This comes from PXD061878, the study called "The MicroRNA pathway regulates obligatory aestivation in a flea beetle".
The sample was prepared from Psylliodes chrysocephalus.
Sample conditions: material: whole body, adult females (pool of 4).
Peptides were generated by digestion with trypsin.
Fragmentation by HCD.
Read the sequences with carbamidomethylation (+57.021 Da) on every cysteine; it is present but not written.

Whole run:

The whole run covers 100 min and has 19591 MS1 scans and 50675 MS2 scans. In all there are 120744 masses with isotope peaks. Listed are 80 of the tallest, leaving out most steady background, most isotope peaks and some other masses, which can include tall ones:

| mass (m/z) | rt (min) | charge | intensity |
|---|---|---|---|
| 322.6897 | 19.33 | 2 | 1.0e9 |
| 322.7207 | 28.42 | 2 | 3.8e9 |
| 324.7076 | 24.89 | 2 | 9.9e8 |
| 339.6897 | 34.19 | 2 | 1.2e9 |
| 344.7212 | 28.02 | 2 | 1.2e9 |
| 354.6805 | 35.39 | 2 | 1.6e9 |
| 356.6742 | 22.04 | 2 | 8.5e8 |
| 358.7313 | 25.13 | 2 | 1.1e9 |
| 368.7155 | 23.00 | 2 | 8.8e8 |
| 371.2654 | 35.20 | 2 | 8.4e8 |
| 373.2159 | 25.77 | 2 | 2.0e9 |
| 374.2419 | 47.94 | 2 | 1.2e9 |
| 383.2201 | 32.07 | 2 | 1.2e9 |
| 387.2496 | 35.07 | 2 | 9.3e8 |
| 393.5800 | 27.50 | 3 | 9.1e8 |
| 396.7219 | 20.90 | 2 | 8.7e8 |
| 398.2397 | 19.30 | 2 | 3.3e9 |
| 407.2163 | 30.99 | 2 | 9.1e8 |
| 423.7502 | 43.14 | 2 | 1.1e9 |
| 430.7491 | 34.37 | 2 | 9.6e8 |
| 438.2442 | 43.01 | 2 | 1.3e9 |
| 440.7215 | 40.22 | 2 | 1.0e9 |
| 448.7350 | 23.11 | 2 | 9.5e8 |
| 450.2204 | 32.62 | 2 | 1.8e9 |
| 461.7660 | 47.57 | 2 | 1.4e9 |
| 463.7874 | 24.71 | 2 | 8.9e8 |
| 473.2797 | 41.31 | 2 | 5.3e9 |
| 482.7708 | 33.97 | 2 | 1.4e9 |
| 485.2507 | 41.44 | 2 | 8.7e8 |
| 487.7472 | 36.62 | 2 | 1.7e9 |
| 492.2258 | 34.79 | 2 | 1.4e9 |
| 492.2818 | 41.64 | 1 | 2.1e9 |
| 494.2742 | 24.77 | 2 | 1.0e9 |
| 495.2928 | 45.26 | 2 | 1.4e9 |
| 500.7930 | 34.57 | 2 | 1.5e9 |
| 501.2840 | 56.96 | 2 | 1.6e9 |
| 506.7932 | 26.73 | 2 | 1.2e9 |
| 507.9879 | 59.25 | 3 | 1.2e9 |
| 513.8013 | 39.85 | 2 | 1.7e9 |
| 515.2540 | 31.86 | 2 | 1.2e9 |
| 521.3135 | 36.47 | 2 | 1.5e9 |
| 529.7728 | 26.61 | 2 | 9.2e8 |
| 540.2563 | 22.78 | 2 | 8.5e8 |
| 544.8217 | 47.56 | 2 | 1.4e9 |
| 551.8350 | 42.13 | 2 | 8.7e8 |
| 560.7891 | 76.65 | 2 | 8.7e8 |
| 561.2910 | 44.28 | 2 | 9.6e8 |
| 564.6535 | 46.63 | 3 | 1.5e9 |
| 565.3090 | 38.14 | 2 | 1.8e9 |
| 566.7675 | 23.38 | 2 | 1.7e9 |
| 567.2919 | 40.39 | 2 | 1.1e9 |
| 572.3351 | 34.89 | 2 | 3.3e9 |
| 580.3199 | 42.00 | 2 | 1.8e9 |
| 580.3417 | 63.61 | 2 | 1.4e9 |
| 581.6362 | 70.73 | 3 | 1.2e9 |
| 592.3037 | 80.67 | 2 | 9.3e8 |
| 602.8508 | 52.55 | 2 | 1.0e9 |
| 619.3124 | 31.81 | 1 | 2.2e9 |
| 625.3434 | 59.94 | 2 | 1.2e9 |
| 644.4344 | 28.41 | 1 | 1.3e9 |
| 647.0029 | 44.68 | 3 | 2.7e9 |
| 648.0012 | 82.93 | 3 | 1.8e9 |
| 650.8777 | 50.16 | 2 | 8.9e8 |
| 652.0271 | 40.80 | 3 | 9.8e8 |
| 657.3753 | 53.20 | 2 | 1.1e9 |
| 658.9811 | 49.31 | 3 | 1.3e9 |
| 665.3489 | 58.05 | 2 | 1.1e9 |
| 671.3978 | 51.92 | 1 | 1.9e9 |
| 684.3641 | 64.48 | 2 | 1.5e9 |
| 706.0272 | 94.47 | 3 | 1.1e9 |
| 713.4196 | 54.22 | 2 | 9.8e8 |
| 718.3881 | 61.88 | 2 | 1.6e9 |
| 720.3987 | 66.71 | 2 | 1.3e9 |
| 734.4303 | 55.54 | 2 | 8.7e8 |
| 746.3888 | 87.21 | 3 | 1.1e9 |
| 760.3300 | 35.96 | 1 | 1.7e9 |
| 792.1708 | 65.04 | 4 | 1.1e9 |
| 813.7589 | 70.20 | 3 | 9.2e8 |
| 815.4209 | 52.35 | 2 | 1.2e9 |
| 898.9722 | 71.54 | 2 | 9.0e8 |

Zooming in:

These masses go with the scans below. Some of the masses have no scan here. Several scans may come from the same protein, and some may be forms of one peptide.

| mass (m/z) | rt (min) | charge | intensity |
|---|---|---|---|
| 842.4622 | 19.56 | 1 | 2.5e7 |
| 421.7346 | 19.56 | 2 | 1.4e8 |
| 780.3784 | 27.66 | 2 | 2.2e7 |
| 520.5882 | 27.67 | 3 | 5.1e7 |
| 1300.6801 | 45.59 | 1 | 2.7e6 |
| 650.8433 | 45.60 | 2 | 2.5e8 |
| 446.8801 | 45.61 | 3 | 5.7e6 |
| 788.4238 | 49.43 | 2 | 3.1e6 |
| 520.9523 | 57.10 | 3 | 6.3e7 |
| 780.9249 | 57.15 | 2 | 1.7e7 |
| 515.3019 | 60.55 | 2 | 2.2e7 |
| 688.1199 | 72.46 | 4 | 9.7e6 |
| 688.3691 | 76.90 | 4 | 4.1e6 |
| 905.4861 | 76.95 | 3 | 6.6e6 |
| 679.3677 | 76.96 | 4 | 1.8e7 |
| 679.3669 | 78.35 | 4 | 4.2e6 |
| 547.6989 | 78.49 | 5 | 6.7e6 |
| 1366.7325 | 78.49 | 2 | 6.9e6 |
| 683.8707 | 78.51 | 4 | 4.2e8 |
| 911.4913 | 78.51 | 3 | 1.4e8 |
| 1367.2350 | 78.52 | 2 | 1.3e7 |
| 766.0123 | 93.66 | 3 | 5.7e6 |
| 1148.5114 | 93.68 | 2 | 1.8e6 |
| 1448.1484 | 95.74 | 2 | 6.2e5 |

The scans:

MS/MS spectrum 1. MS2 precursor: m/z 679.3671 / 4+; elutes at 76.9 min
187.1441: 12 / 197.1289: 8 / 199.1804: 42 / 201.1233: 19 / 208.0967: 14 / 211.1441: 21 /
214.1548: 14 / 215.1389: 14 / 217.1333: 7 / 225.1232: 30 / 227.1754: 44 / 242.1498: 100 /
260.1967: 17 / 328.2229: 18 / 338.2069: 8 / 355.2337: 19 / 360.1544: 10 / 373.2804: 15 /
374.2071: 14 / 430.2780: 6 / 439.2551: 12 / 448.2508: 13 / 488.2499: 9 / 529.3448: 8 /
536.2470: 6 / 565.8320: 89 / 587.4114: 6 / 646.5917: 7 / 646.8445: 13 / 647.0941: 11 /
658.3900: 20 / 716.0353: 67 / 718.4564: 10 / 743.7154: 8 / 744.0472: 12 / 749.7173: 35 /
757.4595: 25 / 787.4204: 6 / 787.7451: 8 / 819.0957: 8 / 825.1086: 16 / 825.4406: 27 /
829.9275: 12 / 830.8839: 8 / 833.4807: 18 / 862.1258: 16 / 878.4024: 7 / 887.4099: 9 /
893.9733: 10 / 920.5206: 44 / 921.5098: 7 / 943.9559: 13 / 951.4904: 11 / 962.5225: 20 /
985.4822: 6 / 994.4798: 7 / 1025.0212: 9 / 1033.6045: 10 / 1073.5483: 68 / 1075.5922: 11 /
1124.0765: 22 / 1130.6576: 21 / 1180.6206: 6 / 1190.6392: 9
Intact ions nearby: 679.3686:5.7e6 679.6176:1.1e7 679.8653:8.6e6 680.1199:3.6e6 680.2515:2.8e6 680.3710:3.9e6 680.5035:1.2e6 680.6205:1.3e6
Possible identities:
1) LQLLTPFDKWD[-18.0106]GKDLEDMTILIK, 75%
2) LQLLTPFDKWDGKD[-18.0106]LEDMTILIK, 10%
3) none of these, 15%
The doubt is over which residue is modified.
Source protein: Aconitate hydratase, mitochondrial (PSYICH_LOCUS15597, A0A9P0GMS2)
Peak assignments (top candidate): 242.15: b2, 1073.55: y18++, 716.04: y18+++, 227.18: internal-LL, 199.18: internal-LL-CO, 749.72: y19+++, 225.12: b2-NH3, 825.44: y21+++ isotope, 1124.08: y19++, 962.52: y8, 355.23: b3, 833.48: y7, 328.22: internal-LLT, 260.20: y2, 825.11: y21+++, 373.28: y3, 215.14: internal-LT, 214.15: a2, 829.93: y14++, 187.14: y3++, 951.49: y16++, 718.46: y6, 360.15: internal-PFD, 893.97: y15++, 1190.64: y10, 1025.02: y17++, 488.25: internal-PFDK, 338.21: b3-NH3, 197.13: internal-LT-H2O, 819.10: b21+++, 1180.62: y20++, 587.41: y5, 787.42: y20+++

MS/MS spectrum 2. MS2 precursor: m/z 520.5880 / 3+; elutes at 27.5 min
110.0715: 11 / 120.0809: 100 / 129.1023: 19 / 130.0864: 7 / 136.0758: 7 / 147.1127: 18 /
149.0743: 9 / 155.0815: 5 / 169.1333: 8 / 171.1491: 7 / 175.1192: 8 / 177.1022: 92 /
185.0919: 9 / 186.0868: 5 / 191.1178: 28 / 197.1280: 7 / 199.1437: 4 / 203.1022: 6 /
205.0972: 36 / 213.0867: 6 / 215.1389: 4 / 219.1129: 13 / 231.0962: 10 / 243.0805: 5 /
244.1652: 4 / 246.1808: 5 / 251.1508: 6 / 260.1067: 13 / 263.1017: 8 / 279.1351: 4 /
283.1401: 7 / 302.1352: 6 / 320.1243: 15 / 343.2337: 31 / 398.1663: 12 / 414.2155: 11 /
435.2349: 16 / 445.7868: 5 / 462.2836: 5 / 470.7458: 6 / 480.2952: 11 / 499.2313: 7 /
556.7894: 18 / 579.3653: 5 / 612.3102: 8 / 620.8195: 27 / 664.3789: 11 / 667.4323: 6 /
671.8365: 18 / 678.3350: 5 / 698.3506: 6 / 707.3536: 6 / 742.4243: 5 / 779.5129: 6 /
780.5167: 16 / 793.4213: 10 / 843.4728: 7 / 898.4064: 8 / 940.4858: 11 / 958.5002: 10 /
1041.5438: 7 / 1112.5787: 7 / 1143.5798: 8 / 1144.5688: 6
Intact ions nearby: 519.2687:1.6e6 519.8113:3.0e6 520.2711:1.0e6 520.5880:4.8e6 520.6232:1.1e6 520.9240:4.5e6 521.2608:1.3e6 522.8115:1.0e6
Possible identities:
1) GFDPGQDTYVHPVK, 99%
Source protein: Aconitate hydratase, mitochondrial (PSYICH_LOCUS15597, A0A9P0GMS2)
Peak assignments: 120.08: immonium F, 177.10: a2, 205.10: b2, 343.23: y3, 620.82: y11++, 129.10: y1-H2O, 147.11: y1, 320.12: b3, 398.17: internal-DPGQ, 480.30: y4, 940.49: y8-H2O, 110.07: immonium H, 414.22: y11+++, 958.50: y8, 185.09: internal-DP-CO, 612.31: y11-NH3++, 263.10: internal-FD, 1143.58: y10, 169.13: internal-PV-CO, 136.08: immonium Y, 130.09: y1-NH3, 283.14: internal-PGQ, 843.47: y7, 197.13: internal-PV, 213.09: internal-DP, 470.75: y8-H2O++, 742.42: y6, 678.34: y12++, 246.18: y2, 155.08: internal-PG, 579.37: y5, 186.09: internal-GQ, 462.28: y4-H2O

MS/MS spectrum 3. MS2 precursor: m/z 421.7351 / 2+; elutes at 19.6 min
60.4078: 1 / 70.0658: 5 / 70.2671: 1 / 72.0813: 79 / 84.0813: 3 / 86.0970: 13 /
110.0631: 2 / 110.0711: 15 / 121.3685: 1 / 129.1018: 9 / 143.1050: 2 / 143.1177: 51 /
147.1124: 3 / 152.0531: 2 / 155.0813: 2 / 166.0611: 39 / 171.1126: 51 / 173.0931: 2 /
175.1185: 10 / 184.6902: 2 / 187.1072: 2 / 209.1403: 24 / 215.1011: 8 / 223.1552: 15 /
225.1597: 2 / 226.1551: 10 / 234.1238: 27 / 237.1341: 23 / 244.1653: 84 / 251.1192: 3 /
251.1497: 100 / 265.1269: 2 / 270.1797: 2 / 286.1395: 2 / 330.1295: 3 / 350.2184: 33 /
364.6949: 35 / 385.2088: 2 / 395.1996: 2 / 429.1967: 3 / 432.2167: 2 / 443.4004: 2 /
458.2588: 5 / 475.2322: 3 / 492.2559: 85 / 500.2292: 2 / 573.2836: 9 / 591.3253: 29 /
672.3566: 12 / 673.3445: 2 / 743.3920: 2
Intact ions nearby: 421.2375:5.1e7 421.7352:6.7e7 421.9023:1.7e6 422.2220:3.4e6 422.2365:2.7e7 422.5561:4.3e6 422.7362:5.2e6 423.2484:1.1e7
Possible identities:
1) VAVDVDPK, 99%
Source protein: Aconitate hydratase, mitochondrial (PSYICH_LOCUS15597, A0A9P0GMS2)
Peak assignments: 244.17: y2, 72.08: immonium V, 143.12: a2, 171.11: b2, 672.36: y6, 226.16: y2-H2O, 573.28: y5, 129.10: y1-H2O, 458.26: y4, 70.07: immonium P, 147.11: y1, 84.08: immonium K-NH3, 429.20: internal-VDVD, 330.13: internal-DVD, 270.18: b3, 385.21: b4, 286.14: internal-AVD, 743.39: y7

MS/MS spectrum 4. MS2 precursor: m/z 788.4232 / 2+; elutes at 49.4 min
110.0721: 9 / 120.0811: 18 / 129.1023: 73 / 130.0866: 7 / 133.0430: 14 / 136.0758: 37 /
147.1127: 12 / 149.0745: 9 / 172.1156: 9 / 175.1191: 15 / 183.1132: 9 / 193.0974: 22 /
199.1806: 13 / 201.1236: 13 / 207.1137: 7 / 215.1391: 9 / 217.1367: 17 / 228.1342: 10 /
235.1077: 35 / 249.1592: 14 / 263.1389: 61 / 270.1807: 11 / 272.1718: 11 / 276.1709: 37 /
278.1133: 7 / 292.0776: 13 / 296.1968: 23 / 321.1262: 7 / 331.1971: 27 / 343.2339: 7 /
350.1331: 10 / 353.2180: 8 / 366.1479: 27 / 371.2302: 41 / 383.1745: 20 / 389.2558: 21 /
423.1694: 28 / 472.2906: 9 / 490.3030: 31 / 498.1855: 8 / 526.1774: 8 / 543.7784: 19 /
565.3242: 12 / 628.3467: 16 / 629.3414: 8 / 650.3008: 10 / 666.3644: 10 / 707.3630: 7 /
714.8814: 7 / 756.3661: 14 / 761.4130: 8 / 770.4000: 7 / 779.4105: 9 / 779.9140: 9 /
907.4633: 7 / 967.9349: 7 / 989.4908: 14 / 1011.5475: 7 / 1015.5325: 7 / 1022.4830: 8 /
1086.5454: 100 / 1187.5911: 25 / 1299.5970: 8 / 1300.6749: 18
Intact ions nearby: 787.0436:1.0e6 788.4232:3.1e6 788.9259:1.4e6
Possible identities:
1) FKLTPPFGDELPSK, 99%
Source protein: Aconitate hydratase, mitochondrial (PSYICH_LOCUS15597, A0A9P0GMS2)
Peak assignments: 1086.55: y10, 129.10: y1-H2O, 276.17: b2, 490.30: b4, 331.20: y3, 1187.59: y11, 389.26: b3, 543.78: y10++, 1300.67: y12, 120.08: immonium F, 989.49: y9, 147.11: y1, 472.29: b4-H2O, 779.91: parent-NH3++, 779.41: parent-H2O++, 130.09: y1-NH3, 343.23: internal-KLT, 714.88: y13++

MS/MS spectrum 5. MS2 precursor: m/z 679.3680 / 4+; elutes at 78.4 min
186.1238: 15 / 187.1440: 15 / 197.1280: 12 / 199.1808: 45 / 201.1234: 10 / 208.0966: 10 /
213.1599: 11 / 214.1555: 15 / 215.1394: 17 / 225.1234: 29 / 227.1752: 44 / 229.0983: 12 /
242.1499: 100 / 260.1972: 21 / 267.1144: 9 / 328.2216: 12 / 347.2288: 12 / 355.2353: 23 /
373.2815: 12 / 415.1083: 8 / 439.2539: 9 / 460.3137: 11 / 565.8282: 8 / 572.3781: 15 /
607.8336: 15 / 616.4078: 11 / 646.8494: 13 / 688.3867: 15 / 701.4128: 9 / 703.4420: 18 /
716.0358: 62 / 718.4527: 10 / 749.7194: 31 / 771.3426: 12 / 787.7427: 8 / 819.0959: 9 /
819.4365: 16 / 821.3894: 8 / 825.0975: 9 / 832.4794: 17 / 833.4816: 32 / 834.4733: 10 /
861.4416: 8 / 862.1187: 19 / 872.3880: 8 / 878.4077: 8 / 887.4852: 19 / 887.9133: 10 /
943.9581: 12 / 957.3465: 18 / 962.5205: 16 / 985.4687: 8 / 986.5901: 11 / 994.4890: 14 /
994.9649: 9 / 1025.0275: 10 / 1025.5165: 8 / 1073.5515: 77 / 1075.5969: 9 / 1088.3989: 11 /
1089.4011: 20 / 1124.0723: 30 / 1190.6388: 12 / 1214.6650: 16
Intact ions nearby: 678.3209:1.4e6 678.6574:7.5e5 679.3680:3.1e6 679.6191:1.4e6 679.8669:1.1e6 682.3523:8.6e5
Possible identities:
1) LQLLTPFDKWD[-18.0106]GKDLEDMTILIK, 45%
2) LQLLTPFD[-18.0106]KWDGKDLEDMTILIK, 40%
3) none of these, 15%
The doubt is over which residue is modified.
Source protein: Aconitate hydratase, mitochondrial (PSYICH_LOCUS15597, A0A9P0GMS2)
Peak assignments (top candidate): 242.15: b2, 1073.55: y18++, 716.04: y18+++, 199.18: internal-LL-CO, 227.18: internal-LL, 833.48: y7, 749.72: y19+++, 1124.07: y19++, 225.12: b2-NH3, 355.24: b3, 260.20: y2, 215.14: internal-LT, 819.44: b21+++ isotope, 962.52: y8, 187.14: y3++, 688.39: y12++, 186.12: internal-GK, 214.16: a2, 328.22: internal-LLT, 1190.64: y10, 197.13: internal-LT-H2O, 373.28: y3, 771.34: internal-PFDKWD[-18.0106], 1025.03: y17++, 718.45: y6, 1075.60: y9, 819.10: b21+++, 825.10: y21+++

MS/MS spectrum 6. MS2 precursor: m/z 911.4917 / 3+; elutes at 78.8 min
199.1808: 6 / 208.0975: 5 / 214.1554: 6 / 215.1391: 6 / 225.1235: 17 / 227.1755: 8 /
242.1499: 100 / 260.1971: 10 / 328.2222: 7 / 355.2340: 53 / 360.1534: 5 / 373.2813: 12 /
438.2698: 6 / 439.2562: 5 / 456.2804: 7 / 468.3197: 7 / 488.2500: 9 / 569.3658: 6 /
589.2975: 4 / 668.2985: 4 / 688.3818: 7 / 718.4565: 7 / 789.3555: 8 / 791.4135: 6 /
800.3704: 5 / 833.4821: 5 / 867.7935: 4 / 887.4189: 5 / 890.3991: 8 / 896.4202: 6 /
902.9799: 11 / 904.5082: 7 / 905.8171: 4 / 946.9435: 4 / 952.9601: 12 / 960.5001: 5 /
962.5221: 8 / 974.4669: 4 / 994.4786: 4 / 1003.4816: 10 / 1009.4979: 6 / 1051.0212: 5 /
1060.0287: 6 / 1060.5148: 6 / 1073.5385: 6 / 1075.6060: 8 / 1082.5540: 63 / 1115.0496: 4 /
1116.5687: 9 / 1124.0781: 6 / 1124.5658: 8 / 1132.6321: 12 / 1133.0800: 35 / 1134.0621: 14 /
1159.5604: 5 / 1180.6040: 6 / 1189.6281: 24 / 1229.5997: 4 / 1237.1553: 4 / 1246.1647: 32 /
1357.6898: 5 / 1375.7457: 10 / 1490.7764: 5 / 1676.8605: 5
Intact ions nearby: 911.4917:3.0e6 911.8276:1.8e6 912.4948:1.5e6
Possible identities:
1) LQLLTPFDKWDGKDLEDMTILIK, 99%
Source protein: Aconitate hydratase, mitochondrial (PSYICH_LOCUS15597, A0A9P0GMS2)
Peak assignments: 242.15: b2, 1082.55: y18++, 355.23: b3, 1133.08: y19++, 1246.16: y21++, 1189.63: y20++, 225.12: b2-NH3, 373.28: y3, 902.98: y15++, 260.20: y2, 1375.75: y12, 488.25: internal-PFDK, 1075.61: y9, 1124.57: y19-NH3++, 962.52: y8, 227.18: internal-LL, 789.36: internal-PFDKWD, 718.46: y6, 456.28: internal-QLLT, 468.32: b4, 688.38: y12++, 328.22: internal-LLT, 1124.08: y19-H2O++, 215.14: internal-LT, 569.37: b5, 199.18: internal-LL-CO, 1073.54: b18++, 1180.60: b20++, 214.16: a2, 833.48: y7, 1490.78: y13, 1676.86: y14, 360.15: internal-PFD, 960.50: y16++, 1115.05: b19-H2O++, 1237.16: b21++, 905.82: parent-NH3+++

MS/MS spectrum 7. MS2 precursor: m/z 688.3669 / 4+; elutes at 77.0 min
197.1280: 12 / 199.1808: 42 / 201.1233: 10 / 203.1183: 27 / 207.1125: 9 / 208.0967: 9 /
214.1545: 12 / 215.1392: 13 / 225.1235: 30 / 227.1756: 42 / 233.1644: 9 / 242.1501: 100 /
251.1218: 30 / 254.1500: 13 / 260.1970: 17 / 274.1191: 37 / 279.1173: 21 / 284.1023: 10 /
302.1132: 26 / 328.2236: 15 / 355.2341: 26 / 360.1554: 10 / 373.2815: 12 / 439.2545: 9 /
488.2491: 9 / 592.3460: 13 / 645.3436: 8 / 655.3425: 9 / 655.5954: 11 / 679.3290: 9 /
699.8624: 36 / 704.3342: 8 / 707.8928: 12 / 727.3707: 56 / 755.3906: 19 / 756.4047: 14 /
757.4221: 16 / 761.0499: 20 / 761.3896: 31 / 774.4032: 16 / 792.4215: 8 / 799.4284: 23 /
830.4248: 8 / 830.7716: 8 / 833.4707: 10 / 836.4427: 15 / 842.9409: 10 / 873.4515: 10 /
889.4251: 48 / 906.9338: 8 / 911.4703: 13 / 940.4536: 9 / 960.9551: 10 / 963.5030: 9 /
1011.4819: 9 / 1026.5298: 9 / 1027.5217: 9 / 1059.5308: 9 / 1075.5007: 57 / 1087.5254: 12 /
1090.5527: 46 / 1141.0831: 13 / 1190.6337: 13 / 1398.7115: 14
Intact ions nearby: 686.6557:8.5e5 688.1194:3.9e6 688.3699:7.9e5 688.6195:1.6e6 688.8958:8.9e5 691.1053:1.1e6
Possible identities:
1) LQLLTPFDKWDGKDLEDM[+15.9949]TILIK at M+2, 30%
2) LQLLTP[+15.9949]FDKWDGKDLEDMTILIK at M+2, 15%
3) LQLLTPFDKW[+15.9949]DGKDLEDMTILIK at M+2, 10%
4) none of these, 45%
The doubt is over which residue is modified.
Source protein: Aconitate hydratase, mitochondrial (PSYICH_LOCUS15597, A0A9P0GMS2), if the peptide is right
Peak assignments (top candidate): 242.15: b2, 727.37: y18+++, 1090.55: y18++, 761.39: y19+++ isotope, 225.12: b2-NH3, 355.23: b3, 761.05: y19+++, 260.20: y2, 328.22: internal-LLT, 836.44: y21+++, 1141.08: y19++, 373.28: y3, 214.15: a2, 360.16: internal-PFD, 488.25: internal-PFDK, 830.42: b21+++

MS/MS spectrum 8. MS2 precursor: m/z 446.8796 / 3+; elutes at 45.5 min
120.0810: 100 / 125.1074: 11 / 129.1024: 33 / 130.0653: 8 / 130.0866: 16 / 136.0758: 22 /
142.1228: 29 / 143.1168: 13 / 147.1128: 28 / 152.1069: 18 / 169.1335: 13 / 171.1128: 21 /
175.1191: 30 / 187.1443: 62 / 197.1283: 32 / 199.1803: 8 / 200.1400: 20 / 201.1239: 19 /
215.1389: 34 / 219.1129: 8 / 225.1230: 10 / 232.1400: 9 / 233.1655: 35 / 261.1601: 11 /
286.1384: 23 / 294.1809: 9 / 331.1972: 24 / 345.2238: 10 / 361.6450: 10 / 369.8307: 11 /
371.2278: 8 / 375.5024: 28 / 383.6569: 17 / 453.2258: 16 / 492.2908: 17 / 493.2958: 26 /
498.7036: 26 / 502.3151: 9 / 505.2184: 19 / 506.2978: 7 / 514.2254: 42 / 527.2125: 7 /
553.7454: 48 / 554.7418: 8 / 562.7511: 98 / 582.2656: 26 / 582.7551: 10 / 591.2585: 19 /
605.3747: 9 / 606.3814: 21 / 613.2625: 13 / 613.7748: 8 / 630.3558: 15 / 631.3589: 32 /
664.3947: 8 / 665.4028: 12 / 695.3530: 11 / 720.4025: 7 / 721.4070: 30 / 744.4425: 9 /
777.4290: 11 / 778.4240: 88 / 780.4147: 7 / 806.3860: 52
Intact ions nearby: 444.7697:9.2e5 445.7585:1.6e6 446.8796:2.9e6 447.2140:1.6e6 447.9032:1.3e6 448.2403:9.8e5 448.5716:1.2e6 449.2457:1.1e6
Possible identities:
1) LTPPFGDELPSK with a calcium ion in place of two protons (+37.947 Da); the site is not settled, 40%
2) none of these, 60%
Source protein: Aconitate hydratase, mitochondrial (PSYICH_LOCUS15597, A0A9P0GMS2), if the peptide is right
Peak assignments: 120.08: immonium F, 562.75: y10++, 187.14: a2, 553.75: y10-H2O++, 514.23: y9++, 215.14: b2, 129.10: y1-H2O, 197.13: b2-H2O, 147.11: y1, 375.50: y10+++, 331.20: y3, 505.22: y9-H2O++, 130.09: y1-NH3, 294.18: b3-H2O

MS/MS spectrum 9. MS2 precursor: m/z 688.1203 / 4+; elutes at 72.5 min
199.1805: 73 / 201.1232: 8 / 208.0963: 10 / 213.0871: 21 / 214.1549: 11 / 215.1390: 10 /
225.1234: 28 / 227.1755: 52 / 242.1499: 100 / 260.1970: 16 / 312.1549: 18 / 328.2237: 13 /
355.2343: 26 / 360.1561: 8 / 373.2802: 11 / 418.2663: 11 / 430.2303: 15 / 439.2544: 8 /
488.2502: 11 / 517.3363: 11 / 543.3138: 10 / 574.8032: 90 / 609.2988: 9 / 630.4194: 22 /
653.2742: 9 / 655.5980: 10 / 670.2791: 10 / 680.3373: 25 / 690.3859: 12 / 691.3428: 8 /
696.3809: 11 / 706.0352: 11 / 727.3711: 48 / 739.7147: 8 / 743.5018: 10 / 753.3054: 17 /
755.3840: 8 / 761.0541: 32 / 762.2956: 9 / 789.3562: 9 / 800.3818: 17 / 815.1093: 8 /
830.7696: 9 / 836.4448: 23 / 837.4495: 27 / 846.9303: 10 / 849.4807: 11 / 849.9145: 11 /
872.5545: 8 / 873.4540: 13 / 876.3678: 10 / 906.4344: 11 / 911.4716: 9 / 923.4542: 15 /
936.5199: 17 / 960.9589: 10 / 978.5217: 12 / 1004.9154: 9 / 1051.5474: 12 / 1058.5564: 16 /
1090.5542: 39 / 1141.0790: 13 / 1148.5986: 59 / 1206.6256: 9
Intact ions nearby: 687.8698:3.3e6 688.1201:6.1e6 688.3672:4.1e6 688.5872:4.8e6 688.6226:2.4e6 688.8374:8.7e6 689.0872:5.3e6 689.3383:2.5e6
Possible identities:
1) LQLLTPFDKWDGKDLEDM[+15.9949]TILIK at M+1, 99%
Source protein: Aconitate hydratase, mitochondrial (PSYICH_LOCUS15597, A0A9P0GMS2)
Peak assignments: 242.15: b2, 727.37: y18+++, 1090.55: y18++, 761.05: y19+++, 225.12: b2-NH3, 355.23: b3, 836.44: y21+++, 260.20: y2, 1058.56: y18-CH4SO++, 1141.08: y19++, 328.22: internal-LLT, 978.52: y8, 373.28: y3, 849.48: y7, 214.15: a2, 488.25: internal-PFDK, 696.38: y12++, 846.93: y14++, 1206.63: y10, 789.36: internal-PFDKWD, 360.16: internal-PFD

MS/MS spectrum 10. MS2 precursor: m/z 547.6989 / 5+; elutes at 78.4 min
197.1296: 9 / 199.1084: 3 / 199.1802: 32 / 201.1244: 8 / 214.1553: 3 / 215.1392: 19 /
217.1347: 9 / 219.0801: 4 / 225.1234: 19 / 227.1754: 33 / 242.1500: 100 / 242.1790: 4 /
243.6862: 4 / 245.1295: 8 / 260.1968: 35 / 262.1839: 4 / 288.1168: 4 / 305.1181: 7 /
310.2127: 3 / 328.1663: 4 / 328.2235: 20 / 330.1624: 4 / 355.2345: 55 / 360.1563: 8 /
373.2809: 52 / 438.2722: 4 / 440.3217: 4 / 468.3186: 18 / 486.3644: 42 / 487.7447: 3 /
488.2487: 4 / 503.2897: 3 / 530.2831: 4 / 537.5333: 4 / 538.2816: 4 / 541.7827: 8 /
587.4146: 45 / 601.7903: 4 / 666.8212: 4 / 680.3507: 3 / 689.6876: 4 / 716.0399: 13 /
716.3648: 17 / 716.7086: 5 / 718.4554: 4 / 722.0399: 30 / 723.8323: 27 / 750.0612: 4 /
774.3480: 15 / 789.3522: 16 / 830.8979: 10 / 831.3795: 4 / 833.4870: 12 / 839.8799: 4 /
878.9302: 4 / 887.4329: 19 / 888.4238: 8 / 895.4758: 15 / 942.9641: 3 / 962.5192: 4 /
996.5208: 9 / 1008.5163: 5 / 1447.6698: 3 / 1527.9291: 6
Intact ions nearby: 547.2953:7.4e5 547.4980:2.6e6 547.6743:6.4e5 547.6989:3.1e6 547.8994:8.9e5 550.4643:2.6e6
Possible identities:
1) LQLLTPFDKWDGKDLEDMTILIK at M+2, 99%
Source protein: Aconitate hydratase, mitochondrial (PSYICH_LOCUS15597, A0A9P0GMS2)
Peak assignments: 242.15: b2, 355.23: b3, 373.28: y3, 587.41: y5, 486.36: y4, 260.20: y2, 227.18: internal-LL, 199.18: internal-LL-CO, 722.04: y18+++, 328.22: internal-LLT, 215.14: internal-LT, 225.12: b2-NH3, 468.32: b4, 789.35: internal-PFDKWD, 833.49: y7, 217.13: internal-PF-CO, 197.13: internal-LT-H2O, 245.13: internal-PF, 360.16: internal-PFD, 488.25: internal-PFDK, 243.69: y4++, 962.52: y8, 718.46: y6, 440.32: a4, 689.69: y17+++, 310.21: internal-LLT-H2O, 214.16: a2, 199.11: internal-TP

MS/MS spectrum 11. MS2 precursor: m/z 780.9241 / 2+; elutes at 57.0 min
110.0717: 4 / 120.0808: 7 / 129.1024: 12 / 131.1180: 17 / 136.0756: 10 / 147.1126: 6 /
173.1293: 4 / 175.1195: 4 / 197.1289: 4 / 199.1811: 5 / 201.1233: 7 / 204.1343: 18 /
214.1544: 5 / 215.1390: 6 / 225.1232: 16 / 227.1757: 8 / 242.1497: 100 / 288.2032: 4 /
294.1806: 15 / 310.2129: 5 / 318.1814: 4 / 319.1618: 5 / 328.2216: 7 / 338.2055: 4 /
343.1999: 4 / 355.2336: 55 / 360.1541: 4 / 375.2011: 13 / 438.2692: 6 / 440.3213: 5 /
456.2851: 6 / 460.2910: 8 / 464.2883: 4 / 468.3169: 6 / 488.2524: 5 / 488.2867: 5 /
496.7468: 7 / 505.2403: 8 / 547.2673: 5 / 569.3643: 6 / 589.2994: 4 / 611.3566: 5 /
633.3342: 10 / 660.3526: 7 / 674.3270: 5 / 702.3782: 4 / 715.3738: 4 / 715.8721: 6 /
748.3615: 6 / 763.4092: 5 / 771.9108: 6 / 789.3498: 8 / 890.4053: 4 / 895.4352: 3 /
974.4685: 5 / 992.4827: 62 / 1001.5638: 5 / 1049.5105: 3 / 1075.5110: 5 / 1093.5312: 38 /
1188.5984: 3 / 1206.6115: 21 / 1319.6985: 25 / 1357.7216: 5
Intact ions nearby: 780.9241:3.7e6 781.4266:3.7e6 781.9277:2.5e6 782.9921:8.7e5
Against scan 6, this peptide measures about 1171.62 Da lighter. Recurring here: scan 6's b2, b3, b4 and b5. Shifted by that mass, divided by the ion's charge: that scan's y13 to 319.16 (y3 here), y14 to 505.24 (y4 here), y18++ to 496.75 (y8++ here), y19++ to 547.27 (y9++ here), y21++ to 660.35 (y11++ here).
Possible identities:
1) LQLLTPFDKWDGK, 99%
Source protein: Aconitate hydratase, mitochondrial (PSYICH_LOCUS15597, A0A9P0GMS2)
Peak assignments: 242.15: b2, 992.48: y8, 355.23: b3, 1093.53: y9, 1319.70: y11, 1206.61: y10, 204.13: y2, 225.12: b2-NH3, 129.10: y1-H2O, 633.33: y5, 227.18: internal-LL, 505.24: y4, 120.08: immonium F, 660.35: y11++, 328.22: internal-LLT, 496.75: y8++, 147.11: y1, 715.87: y12-NH3++, 569.36: b5, 468.32: b4, 215.14: internal-LT, 748.36: y6, 1075.51: y9-H2O, 488.25: internal-PFDK, 310.21: internal-LLT-H2O, 199.18: internal-LL-CO, 319.16: y3, 974.47: y8-H2O, 214.15: a2, 440.32: a4, 547.27: y9++, 1357.72: b11, 674.33: internal-PFDKW, 360.15: internal-PFD, 715.37: y12-H2O++, 338.21: b3-NH3, 197.13: internal-LT-H2O, 895.44: y7, 1188.60: y10-H2O

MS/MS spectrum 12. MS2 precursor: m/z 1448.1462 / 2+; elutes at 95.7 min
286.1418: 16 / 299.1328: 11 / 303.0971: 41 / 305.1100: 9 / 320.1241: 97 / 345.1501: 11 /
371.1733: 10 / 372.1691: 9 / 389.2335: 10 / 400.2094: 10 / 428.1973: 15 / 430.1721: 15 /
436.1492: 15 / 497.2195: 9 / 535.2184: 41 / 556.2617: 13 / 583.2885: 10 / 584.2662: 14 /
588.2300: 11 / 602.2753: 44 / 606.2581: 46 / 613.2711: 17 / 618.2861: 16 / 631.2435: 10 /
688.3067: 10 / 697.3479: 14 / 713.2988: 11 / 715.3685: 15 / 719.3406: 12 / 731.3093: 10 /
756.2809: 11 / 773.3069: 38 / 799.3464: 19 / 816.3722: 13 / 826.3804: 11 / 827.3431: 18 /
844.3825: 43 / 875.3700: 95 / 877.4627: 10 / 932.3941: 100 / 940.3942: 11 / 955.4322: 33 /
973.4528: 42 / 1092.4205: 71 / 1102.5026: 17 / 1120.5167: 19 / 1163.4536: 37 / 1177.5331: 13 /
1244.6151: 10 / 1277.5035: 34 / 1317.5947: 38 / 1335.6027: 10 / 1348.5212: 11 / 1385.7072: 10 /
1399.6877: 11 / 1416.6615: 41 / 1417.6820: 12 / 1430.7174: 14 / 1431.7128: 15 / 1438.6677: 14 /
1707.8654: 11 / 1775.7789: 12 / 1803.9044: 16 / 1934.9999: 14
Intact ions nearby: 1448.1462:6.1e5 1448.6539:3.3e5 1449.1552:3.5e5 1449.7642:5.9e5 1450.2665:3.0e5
Possible identities:
1) DGISQTLEEFGGTVLANACGPCIGQWD, 99%
Source protein: Aconitate hydratase, mitochondrial (PSYICH_LOCUS15597, A0A9P0GMS2)
Peak assignments: 932.39: y8, 320.12: y2, 875.37: y7, 1092.42: y9, 602.28: b6, 973.45: b9, 1416.66: b14-H2O, 1317.59: b13-H2O, 1163.45: y10, 1277.50: y11, 955.43: b9-H2O, 1120.52: b10, 1102.50: b10-H2O, 286.14: b3, 618.29: y5, 430.17: y3-H2O, 715.37: b7, 428.20: internal-GPCI, 584.27: b6-H2O, 697.35: b7-H2O, 1177.53: b11, 1775.78: y17, 826.38: b8-H2O, 1348.52: y12, 371.17: internal-PCI, 1335.60: b13, 372.17: internal-GQW

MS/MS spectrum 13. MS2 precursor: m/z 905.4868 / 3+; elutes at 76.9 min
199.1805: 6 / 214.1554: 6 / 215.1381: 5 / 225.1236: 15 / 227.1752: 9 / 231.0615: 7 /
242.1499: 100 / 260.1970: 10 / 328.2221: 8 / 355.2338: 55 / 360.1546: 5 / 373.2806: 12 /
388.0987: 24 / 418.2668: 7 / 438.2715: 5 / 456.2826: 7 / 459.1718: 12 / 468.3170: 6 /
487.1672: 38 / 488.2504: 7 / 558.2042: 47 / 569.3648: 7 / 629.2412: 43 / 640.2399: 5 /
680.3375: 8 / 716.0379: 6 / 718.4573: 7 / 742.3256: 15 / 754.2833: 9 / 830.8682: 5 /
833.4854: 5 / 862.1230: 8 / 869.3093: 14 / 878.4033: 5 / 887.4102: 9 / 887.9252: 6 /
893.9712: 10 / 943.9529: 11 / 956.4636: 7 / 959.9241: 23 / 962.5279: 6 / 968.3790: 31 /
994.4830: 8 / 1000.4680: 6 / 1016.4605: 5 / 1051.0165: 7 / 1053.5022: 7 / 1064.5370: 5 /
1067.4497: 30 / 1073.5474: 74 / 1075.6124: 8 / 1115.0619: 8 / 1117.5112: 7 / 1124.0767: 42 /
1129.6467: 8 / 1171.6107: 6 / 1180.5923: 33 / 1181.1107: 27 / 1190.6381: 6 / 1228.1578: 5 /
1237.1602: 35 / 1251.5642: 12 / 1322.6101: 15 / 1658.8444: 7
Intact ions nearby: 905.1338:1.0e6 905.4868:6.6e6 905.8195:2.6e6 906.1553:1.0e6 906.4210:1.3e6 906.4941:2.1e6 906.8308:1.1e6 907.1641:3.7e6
Against scan 6, the neutral mass is about 18.01 Da lighter. Shared peaks include scan 6's b4, b5, y2, y3, y6, y7, y8 and y9. Moved by the same mass, divided by the ion's charge: scan 6's b18++ to 1064.54, b20++ to 1171.61, y14 to 1658.84, y15++ to 893.97, y18++ to 1073.55.
Possible identities:
1) LQLLTPFDKWD[-18.0106]GKDLEDMTILIK, 80%
2) none of these, 20%
Source protein: Aconitate hydratase, mitochondrial (PSYICH_LOCUS15597, A0A9P0GMS2), if the peptide is right
Peak assignments: 242.15: b2, 1073.55: y18++, 355.23: b3, 1124.08: y19++, 1237.16: y21++, 1180.59: y20++, 225.12: b2-NH3, 373.28: y3, 260.20: y2, 893.97: y15++, 227.18: internal-LL, 328.22: internal-LLT, 1115.06: b19++, 1075.61: y9, 488.25: internal-PFDK, 718.46: y6, 569.36: b5, 1658.84: y14, 456.28: internal-QLLT, 1171.61: b20++, 468.32: b4, 199.18: internal-LL-CO, 214.16: a2, 1190.64: y10, 962.53: y8, 833.49: y7, 360.15: internal-PFD, 1228.16: y21-H2O++, 1064.54: b18++, 215.14: internal-LT

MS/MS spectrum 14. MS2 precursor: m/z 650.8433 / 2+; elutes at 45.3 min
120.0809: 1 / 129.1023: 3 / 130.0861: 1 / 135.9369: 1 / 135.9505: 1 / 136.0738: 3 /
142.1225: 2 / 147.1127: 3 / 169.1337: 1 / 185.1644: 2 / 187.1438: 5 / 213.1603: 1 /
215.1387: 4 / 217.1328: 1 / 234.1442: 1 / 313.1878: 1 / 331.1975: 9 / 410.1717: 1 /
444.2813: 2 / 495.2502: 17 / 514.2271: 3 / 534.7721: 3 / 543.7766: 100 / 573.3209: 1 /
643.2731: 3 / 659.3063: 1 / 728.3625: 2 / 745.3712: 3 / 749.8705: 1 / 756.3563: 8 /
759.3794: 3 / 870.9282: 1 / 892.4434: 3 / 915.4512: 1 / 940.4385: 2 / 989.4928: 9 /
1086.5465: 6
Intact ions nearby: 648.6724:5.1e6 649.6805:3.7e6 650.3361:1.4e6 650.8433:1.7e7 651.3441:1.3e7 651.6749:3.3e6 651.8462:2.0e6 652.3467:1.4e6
Against scan 4, the neutral mass is about 275.16 Da lighter. Recurring here: that scan's y1, y3, y9, y10 and y10++. Moved by the same mass: that scan's b4 to 215.14 (b2 here).
Possible identities:
1) LTPPFGDELPSK, 99%
Source protein: Aconitate hydratase, mitochondrial (PSYICH_LOCUS15597, A0A9P0GMS2)
Peak assignments: 543.78: y10++, 495.25: y9++, 331.20: y3, 989.49: y9, 1086.55: y10, 187.14: a2, 215.14: b2, 147.11: y1, 892.44: y8, 534.77: y10-H2O++, 129.10: y1-H2O, 745.37: y7, 514.23: internal-PPFGD, 643.27: internal-PPFGDE, 444.28: y4, 728.36: b7, 573.32: y5, 659.31: internal-PFGDEL, 120.08: immonium F, 130.09: y1-NH3, 313.19: y3-H2O, 234.14: y2

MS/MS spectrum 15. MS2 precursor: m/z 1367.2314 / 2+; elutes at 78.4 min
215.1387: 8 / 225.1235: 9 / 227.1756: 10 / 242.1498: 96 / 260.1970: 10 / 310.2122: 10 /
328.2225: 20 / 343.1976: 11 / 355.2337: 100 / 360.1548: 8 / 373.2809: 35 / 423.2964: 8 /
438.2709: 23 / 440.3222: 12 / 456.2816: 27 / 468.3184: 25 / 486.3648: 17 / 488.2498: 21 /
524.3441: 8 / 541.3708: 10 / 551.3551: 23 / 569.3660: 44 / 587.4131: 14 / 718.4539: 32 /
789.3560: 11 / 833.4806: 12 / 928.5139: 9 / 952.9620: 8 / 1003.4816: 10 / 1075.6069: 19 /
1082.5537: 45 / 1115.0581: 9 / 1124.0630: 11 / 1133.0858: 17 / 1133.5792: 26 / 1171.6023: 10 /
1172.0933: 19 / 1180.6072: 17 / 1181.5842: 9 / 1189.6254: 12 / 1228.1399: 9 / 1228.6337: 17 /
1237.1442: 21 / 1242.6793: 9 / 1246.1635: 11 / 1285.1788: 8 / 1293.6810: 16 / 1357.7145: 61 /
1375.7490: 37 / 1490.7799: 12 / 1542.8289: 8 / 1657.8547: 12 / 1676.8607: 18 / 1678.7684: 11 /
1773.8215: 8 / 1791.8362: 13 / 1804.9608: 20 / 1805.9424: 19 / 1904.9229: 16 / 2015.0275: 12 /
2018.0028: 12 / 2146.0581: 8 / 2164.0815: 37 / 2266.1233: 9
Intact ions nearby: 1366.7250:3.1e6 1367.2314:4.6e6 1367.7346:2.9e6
Possible identities:
1) LQLLTPFDKWDGKDLEDMTILIK at M+1, 99%
Source protein: Aconitate hydratase, mitochondrial (PSYICH_LOCUS15597, A0A9P0GMS2)
Peak assignments: 355.23: b3, 242.15: b2, 1357.71: b11, 1082.55: y18++, 569.37: b5, 1375.75: y12, 373.28: y3, 718.45: y6, 456.28: internal-QLLT, 1133.58: y19++ isotope, 468.32: b4, 551.36: b5-H2O, 1237.14: b21++, 488.25: internal-PFDK, 1804.96: y15, 328.22: internal-LLT, 1075.61: y9, 1172.09: b20-NH3++, 1676.86: y14, 1180.61: b20++, 486.36: y4, 1228.63: b21-NH3++, 1133.09: y19++, 1293.68: b22++, 587.41: y5, 440.32: a4, 833.48: y7, 2015.03: b17, 1490.78: y13, 1657.85: b14, 1189.63: y20++, 789.36: internal-PFDKWD, 1246.16: y21++, 1124.06: b19++, 227.18: internal-LL, 260.20: y2, 310.21: internal-LLT-H2O, 541.37: a5, 1242.68: b10, 928.51: b8, 1115.06: b19-H2O++, 225.12: b2-NH3, 1228.14: b21-H2O++, 215.14: internal-LT, 1542.83: b13, 360.15: internal-PFD, 1285.18: b22-NH3++, 2146.06: b18

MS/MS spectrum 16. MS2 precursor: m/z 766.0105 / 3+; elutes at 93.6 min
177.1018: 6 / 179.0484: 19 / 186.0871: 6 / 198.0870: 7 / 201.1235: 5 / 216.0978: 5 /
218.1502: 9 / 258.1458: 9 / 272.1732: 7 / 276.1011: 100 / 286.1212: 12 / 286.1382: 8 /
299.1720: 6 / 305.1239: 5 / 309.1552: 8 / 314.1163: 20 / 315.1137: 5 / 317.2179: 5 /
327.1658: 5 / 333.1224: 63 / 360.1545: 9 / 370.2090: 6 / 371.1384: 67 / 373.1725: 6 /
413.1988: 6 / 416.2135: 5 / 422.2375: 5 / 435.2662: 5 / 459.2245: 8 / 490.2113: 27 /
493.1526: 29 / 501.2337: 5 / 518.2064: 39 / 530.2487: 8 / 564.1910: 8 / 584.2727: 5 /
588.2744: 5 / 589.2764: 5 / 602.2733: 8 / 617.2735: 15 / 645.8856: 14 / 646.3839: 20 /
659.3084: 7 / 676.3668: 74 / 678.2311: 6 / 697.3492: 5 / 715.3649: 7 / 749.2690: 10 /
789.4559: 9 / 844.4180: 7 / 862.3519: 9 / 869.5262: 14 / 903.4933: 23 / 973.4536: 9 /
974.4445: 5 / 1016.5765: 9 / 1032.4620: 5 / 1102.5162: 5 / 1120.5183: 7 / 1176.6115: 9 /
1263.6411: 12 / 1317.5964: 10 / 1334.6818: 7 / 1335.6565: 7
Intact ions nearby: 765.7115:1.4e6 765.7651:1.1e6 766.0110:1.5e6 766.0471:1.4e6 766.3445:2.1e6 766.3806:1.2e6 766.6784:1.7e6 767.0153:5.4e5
Relative to scan 12, this peptide measures about 599.27 Da lighter. Shared peaks include scan 12's b3, b6, b7, b9 and b10. Moved by the same mass: that scan's y7 to 276.10 (y2 here), y8 to 333.12 (y3 here), y9 to 493.15 (y4 here), y10 to 564.19 (y5 here), y11 to 678.23 (y6 here).
Possible identities:
1) DGISQTLEEFGGTVLANACGPC, 99%
Source protein: Aconitate hydratase, mitochondrial (PSYICH_LOCUS15597, A0A9P0GMS2)
Peak assignments: 276.10: y2, 333.12: y3, 493.15: y4, 179.05: y1, 749.27: y7, 1317.60: b13-H2O, 258.15: a3, 973.45: b9, 862.35: y8, 564.19: y5, 286.14: b3, 602.27: b6, 844.42: b8, 198.09: internal-GGT-H2O, 1120.52: b10, 715.36: b7, 370.21: internal-LANA, 678.23: y6, 299.17: internal-LAN, 373.17: b4, 315.11: y3-H2O, 216.10: internal-GGT, 697.35: b7-H2O, 1102.52: b10-H2O, 584.27: b6-H2O, 501.23: b5

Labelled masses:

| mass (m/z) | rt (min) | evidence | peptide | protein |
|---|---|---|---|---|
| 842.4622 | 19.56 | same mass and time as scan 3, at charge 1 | VAVDVDPK | Aconitate hydratase, mitochondrial (A0A9P0GMS2) |
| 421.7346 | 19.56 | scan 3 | VAVDVDPK | Aconitate hydratase, mitochondrial (A0A9P0GMS2) |
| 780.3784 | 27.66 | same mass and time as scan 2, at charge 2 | GFDPGQDTYVHPVK | Aconitate hydratase, mitochondrial (A0A9P0GMS2) |
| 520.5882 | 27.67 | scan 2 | GFDPGQDTYVHPVK | Aconitate hydratase, mitochondrial (A0A9P0GMS2) |
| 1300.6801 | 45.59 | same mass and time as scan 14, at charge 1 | LTPPFGDELPSK | Aconitate hydratase, mitochondrial (A0A9P0GMS2) |
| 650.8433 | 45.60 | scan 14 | LTPPFGDELPSK | Aconitate hydratase, mitochondrial (A0A9P0GMS2) |
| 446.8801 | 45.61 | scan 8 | LTPPFGDELPSK with a calcium ion in place of two protons (+37.947 Da); the site is not settled (only a guess) | Aconitate hydratase, mitochondrial (A0A9P0GMS2), if the peptide is right |
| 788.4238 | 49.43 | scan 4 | FKLTPPFGDELPSK | Aconitate hydratase, mitochondrial (A0A9P0GMS2) |
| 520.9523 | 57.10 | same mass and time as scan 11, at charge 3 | LQLLTPFDKWDGK | Aconitate hydratase, mitochondrial (A0A9P0GMS2) |
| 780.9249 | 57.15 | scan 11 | LQLLTPFDKWDGK | Aconitate hydratase, mitochondrial (A0A9P0GMS2) |
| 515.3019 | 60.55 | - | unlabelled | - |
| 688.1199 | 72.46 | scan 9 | LQLLTPFDKWDGKDLEDM[+15.9949]TILIK at M+1 | Aconitate hydratase, mitochondrial (A0A9P0GMS2) |
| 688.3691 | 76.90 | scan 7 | LQLLTPFDKWDGKDLEDM[+15.9949]TILIK at M+2 (only a guess) | Aconitate hydratase, mitochondrial (A0A9P0GMS2), if the peptide is right |
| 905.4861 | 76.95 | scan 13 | LQLLTPFDKWD[-18.0106]GKDLEDMTILIK (uncertain) | Aconitate hydratase, mitochondrial (A0A9P0GMS2), if the peptide is right |
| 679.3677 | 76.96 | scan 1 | LQLLTPFDKWD[-18.0106]GKDLEDMTILIK (site uncertain) | Aconitate hydratase, mitochondrial (A0A9P0GMS2) |
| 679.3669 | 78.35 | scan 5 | LQLLTPFDKWD[-18.0106]GKDLEDMTILIK (site uncertain) | Aconitate hydratase, mitochondrial (A0A9P0GMS2) |
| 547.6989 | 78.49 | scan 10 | LQLLTPFDKWDGKDLEDMTILIK at M+2 | Aconitate hydratase, mitochondrial (A0A9P0GMS2) |
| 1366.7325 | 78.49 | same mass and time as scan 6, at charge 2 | LQLLTPFDKWDGKDLEDMTILIK | Aconitate hydratase, mitochondrial (A0A9P0GMS2) |
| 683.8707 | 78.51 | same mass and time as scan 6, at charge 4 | LQLLTPFDKWDGKDLEDMTILIK | Aconitate hydratase, mitochondrial (A0A9P0GMS2) |
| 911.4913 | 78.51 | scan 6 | LQLLTPFDKWDGKDLEDMTILIK | Aconitate hydratase, mitochondrial (A0A9P0GMS2) |
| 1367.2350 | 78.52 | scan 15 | LQLLTPFDKWDGKDLEDMTILIK at M+1 | Aconitate hydratase, mitochondrial (A0A9P0GMS2) |
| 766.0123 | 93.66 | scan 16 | DGISQTLEEFGGTVLANACGPC | Aconitate hydratase, mitochondrial (A0A9P0GMS2) |
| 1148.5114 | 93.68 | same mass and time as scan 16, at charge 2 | DGISQTLEEFGGTVLANACGPC | Aconitate hydratase, mitochondrial (A0A9P0GMS2) |
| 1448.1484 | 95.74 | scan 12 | DGISQTLEEFGGTVLANACGPCIGQWD | Aconitate hydratase, mitochondrial (A0A9P0GMS2) |

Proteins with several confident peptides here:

- Scans 1, 2, 3, 4, 5, 6, 9, 10, 11, 12, 14, 15 and 16: 8 peptides of Aconitate hydratase, mitochondrial (PSYICH_LOCUS15597, A0A9P0GMS2). These scans cover residues 436-462, 528-555, 560-567 and 571-593 of its 786 residues. Scans 7, 8 and 13 may belong here too.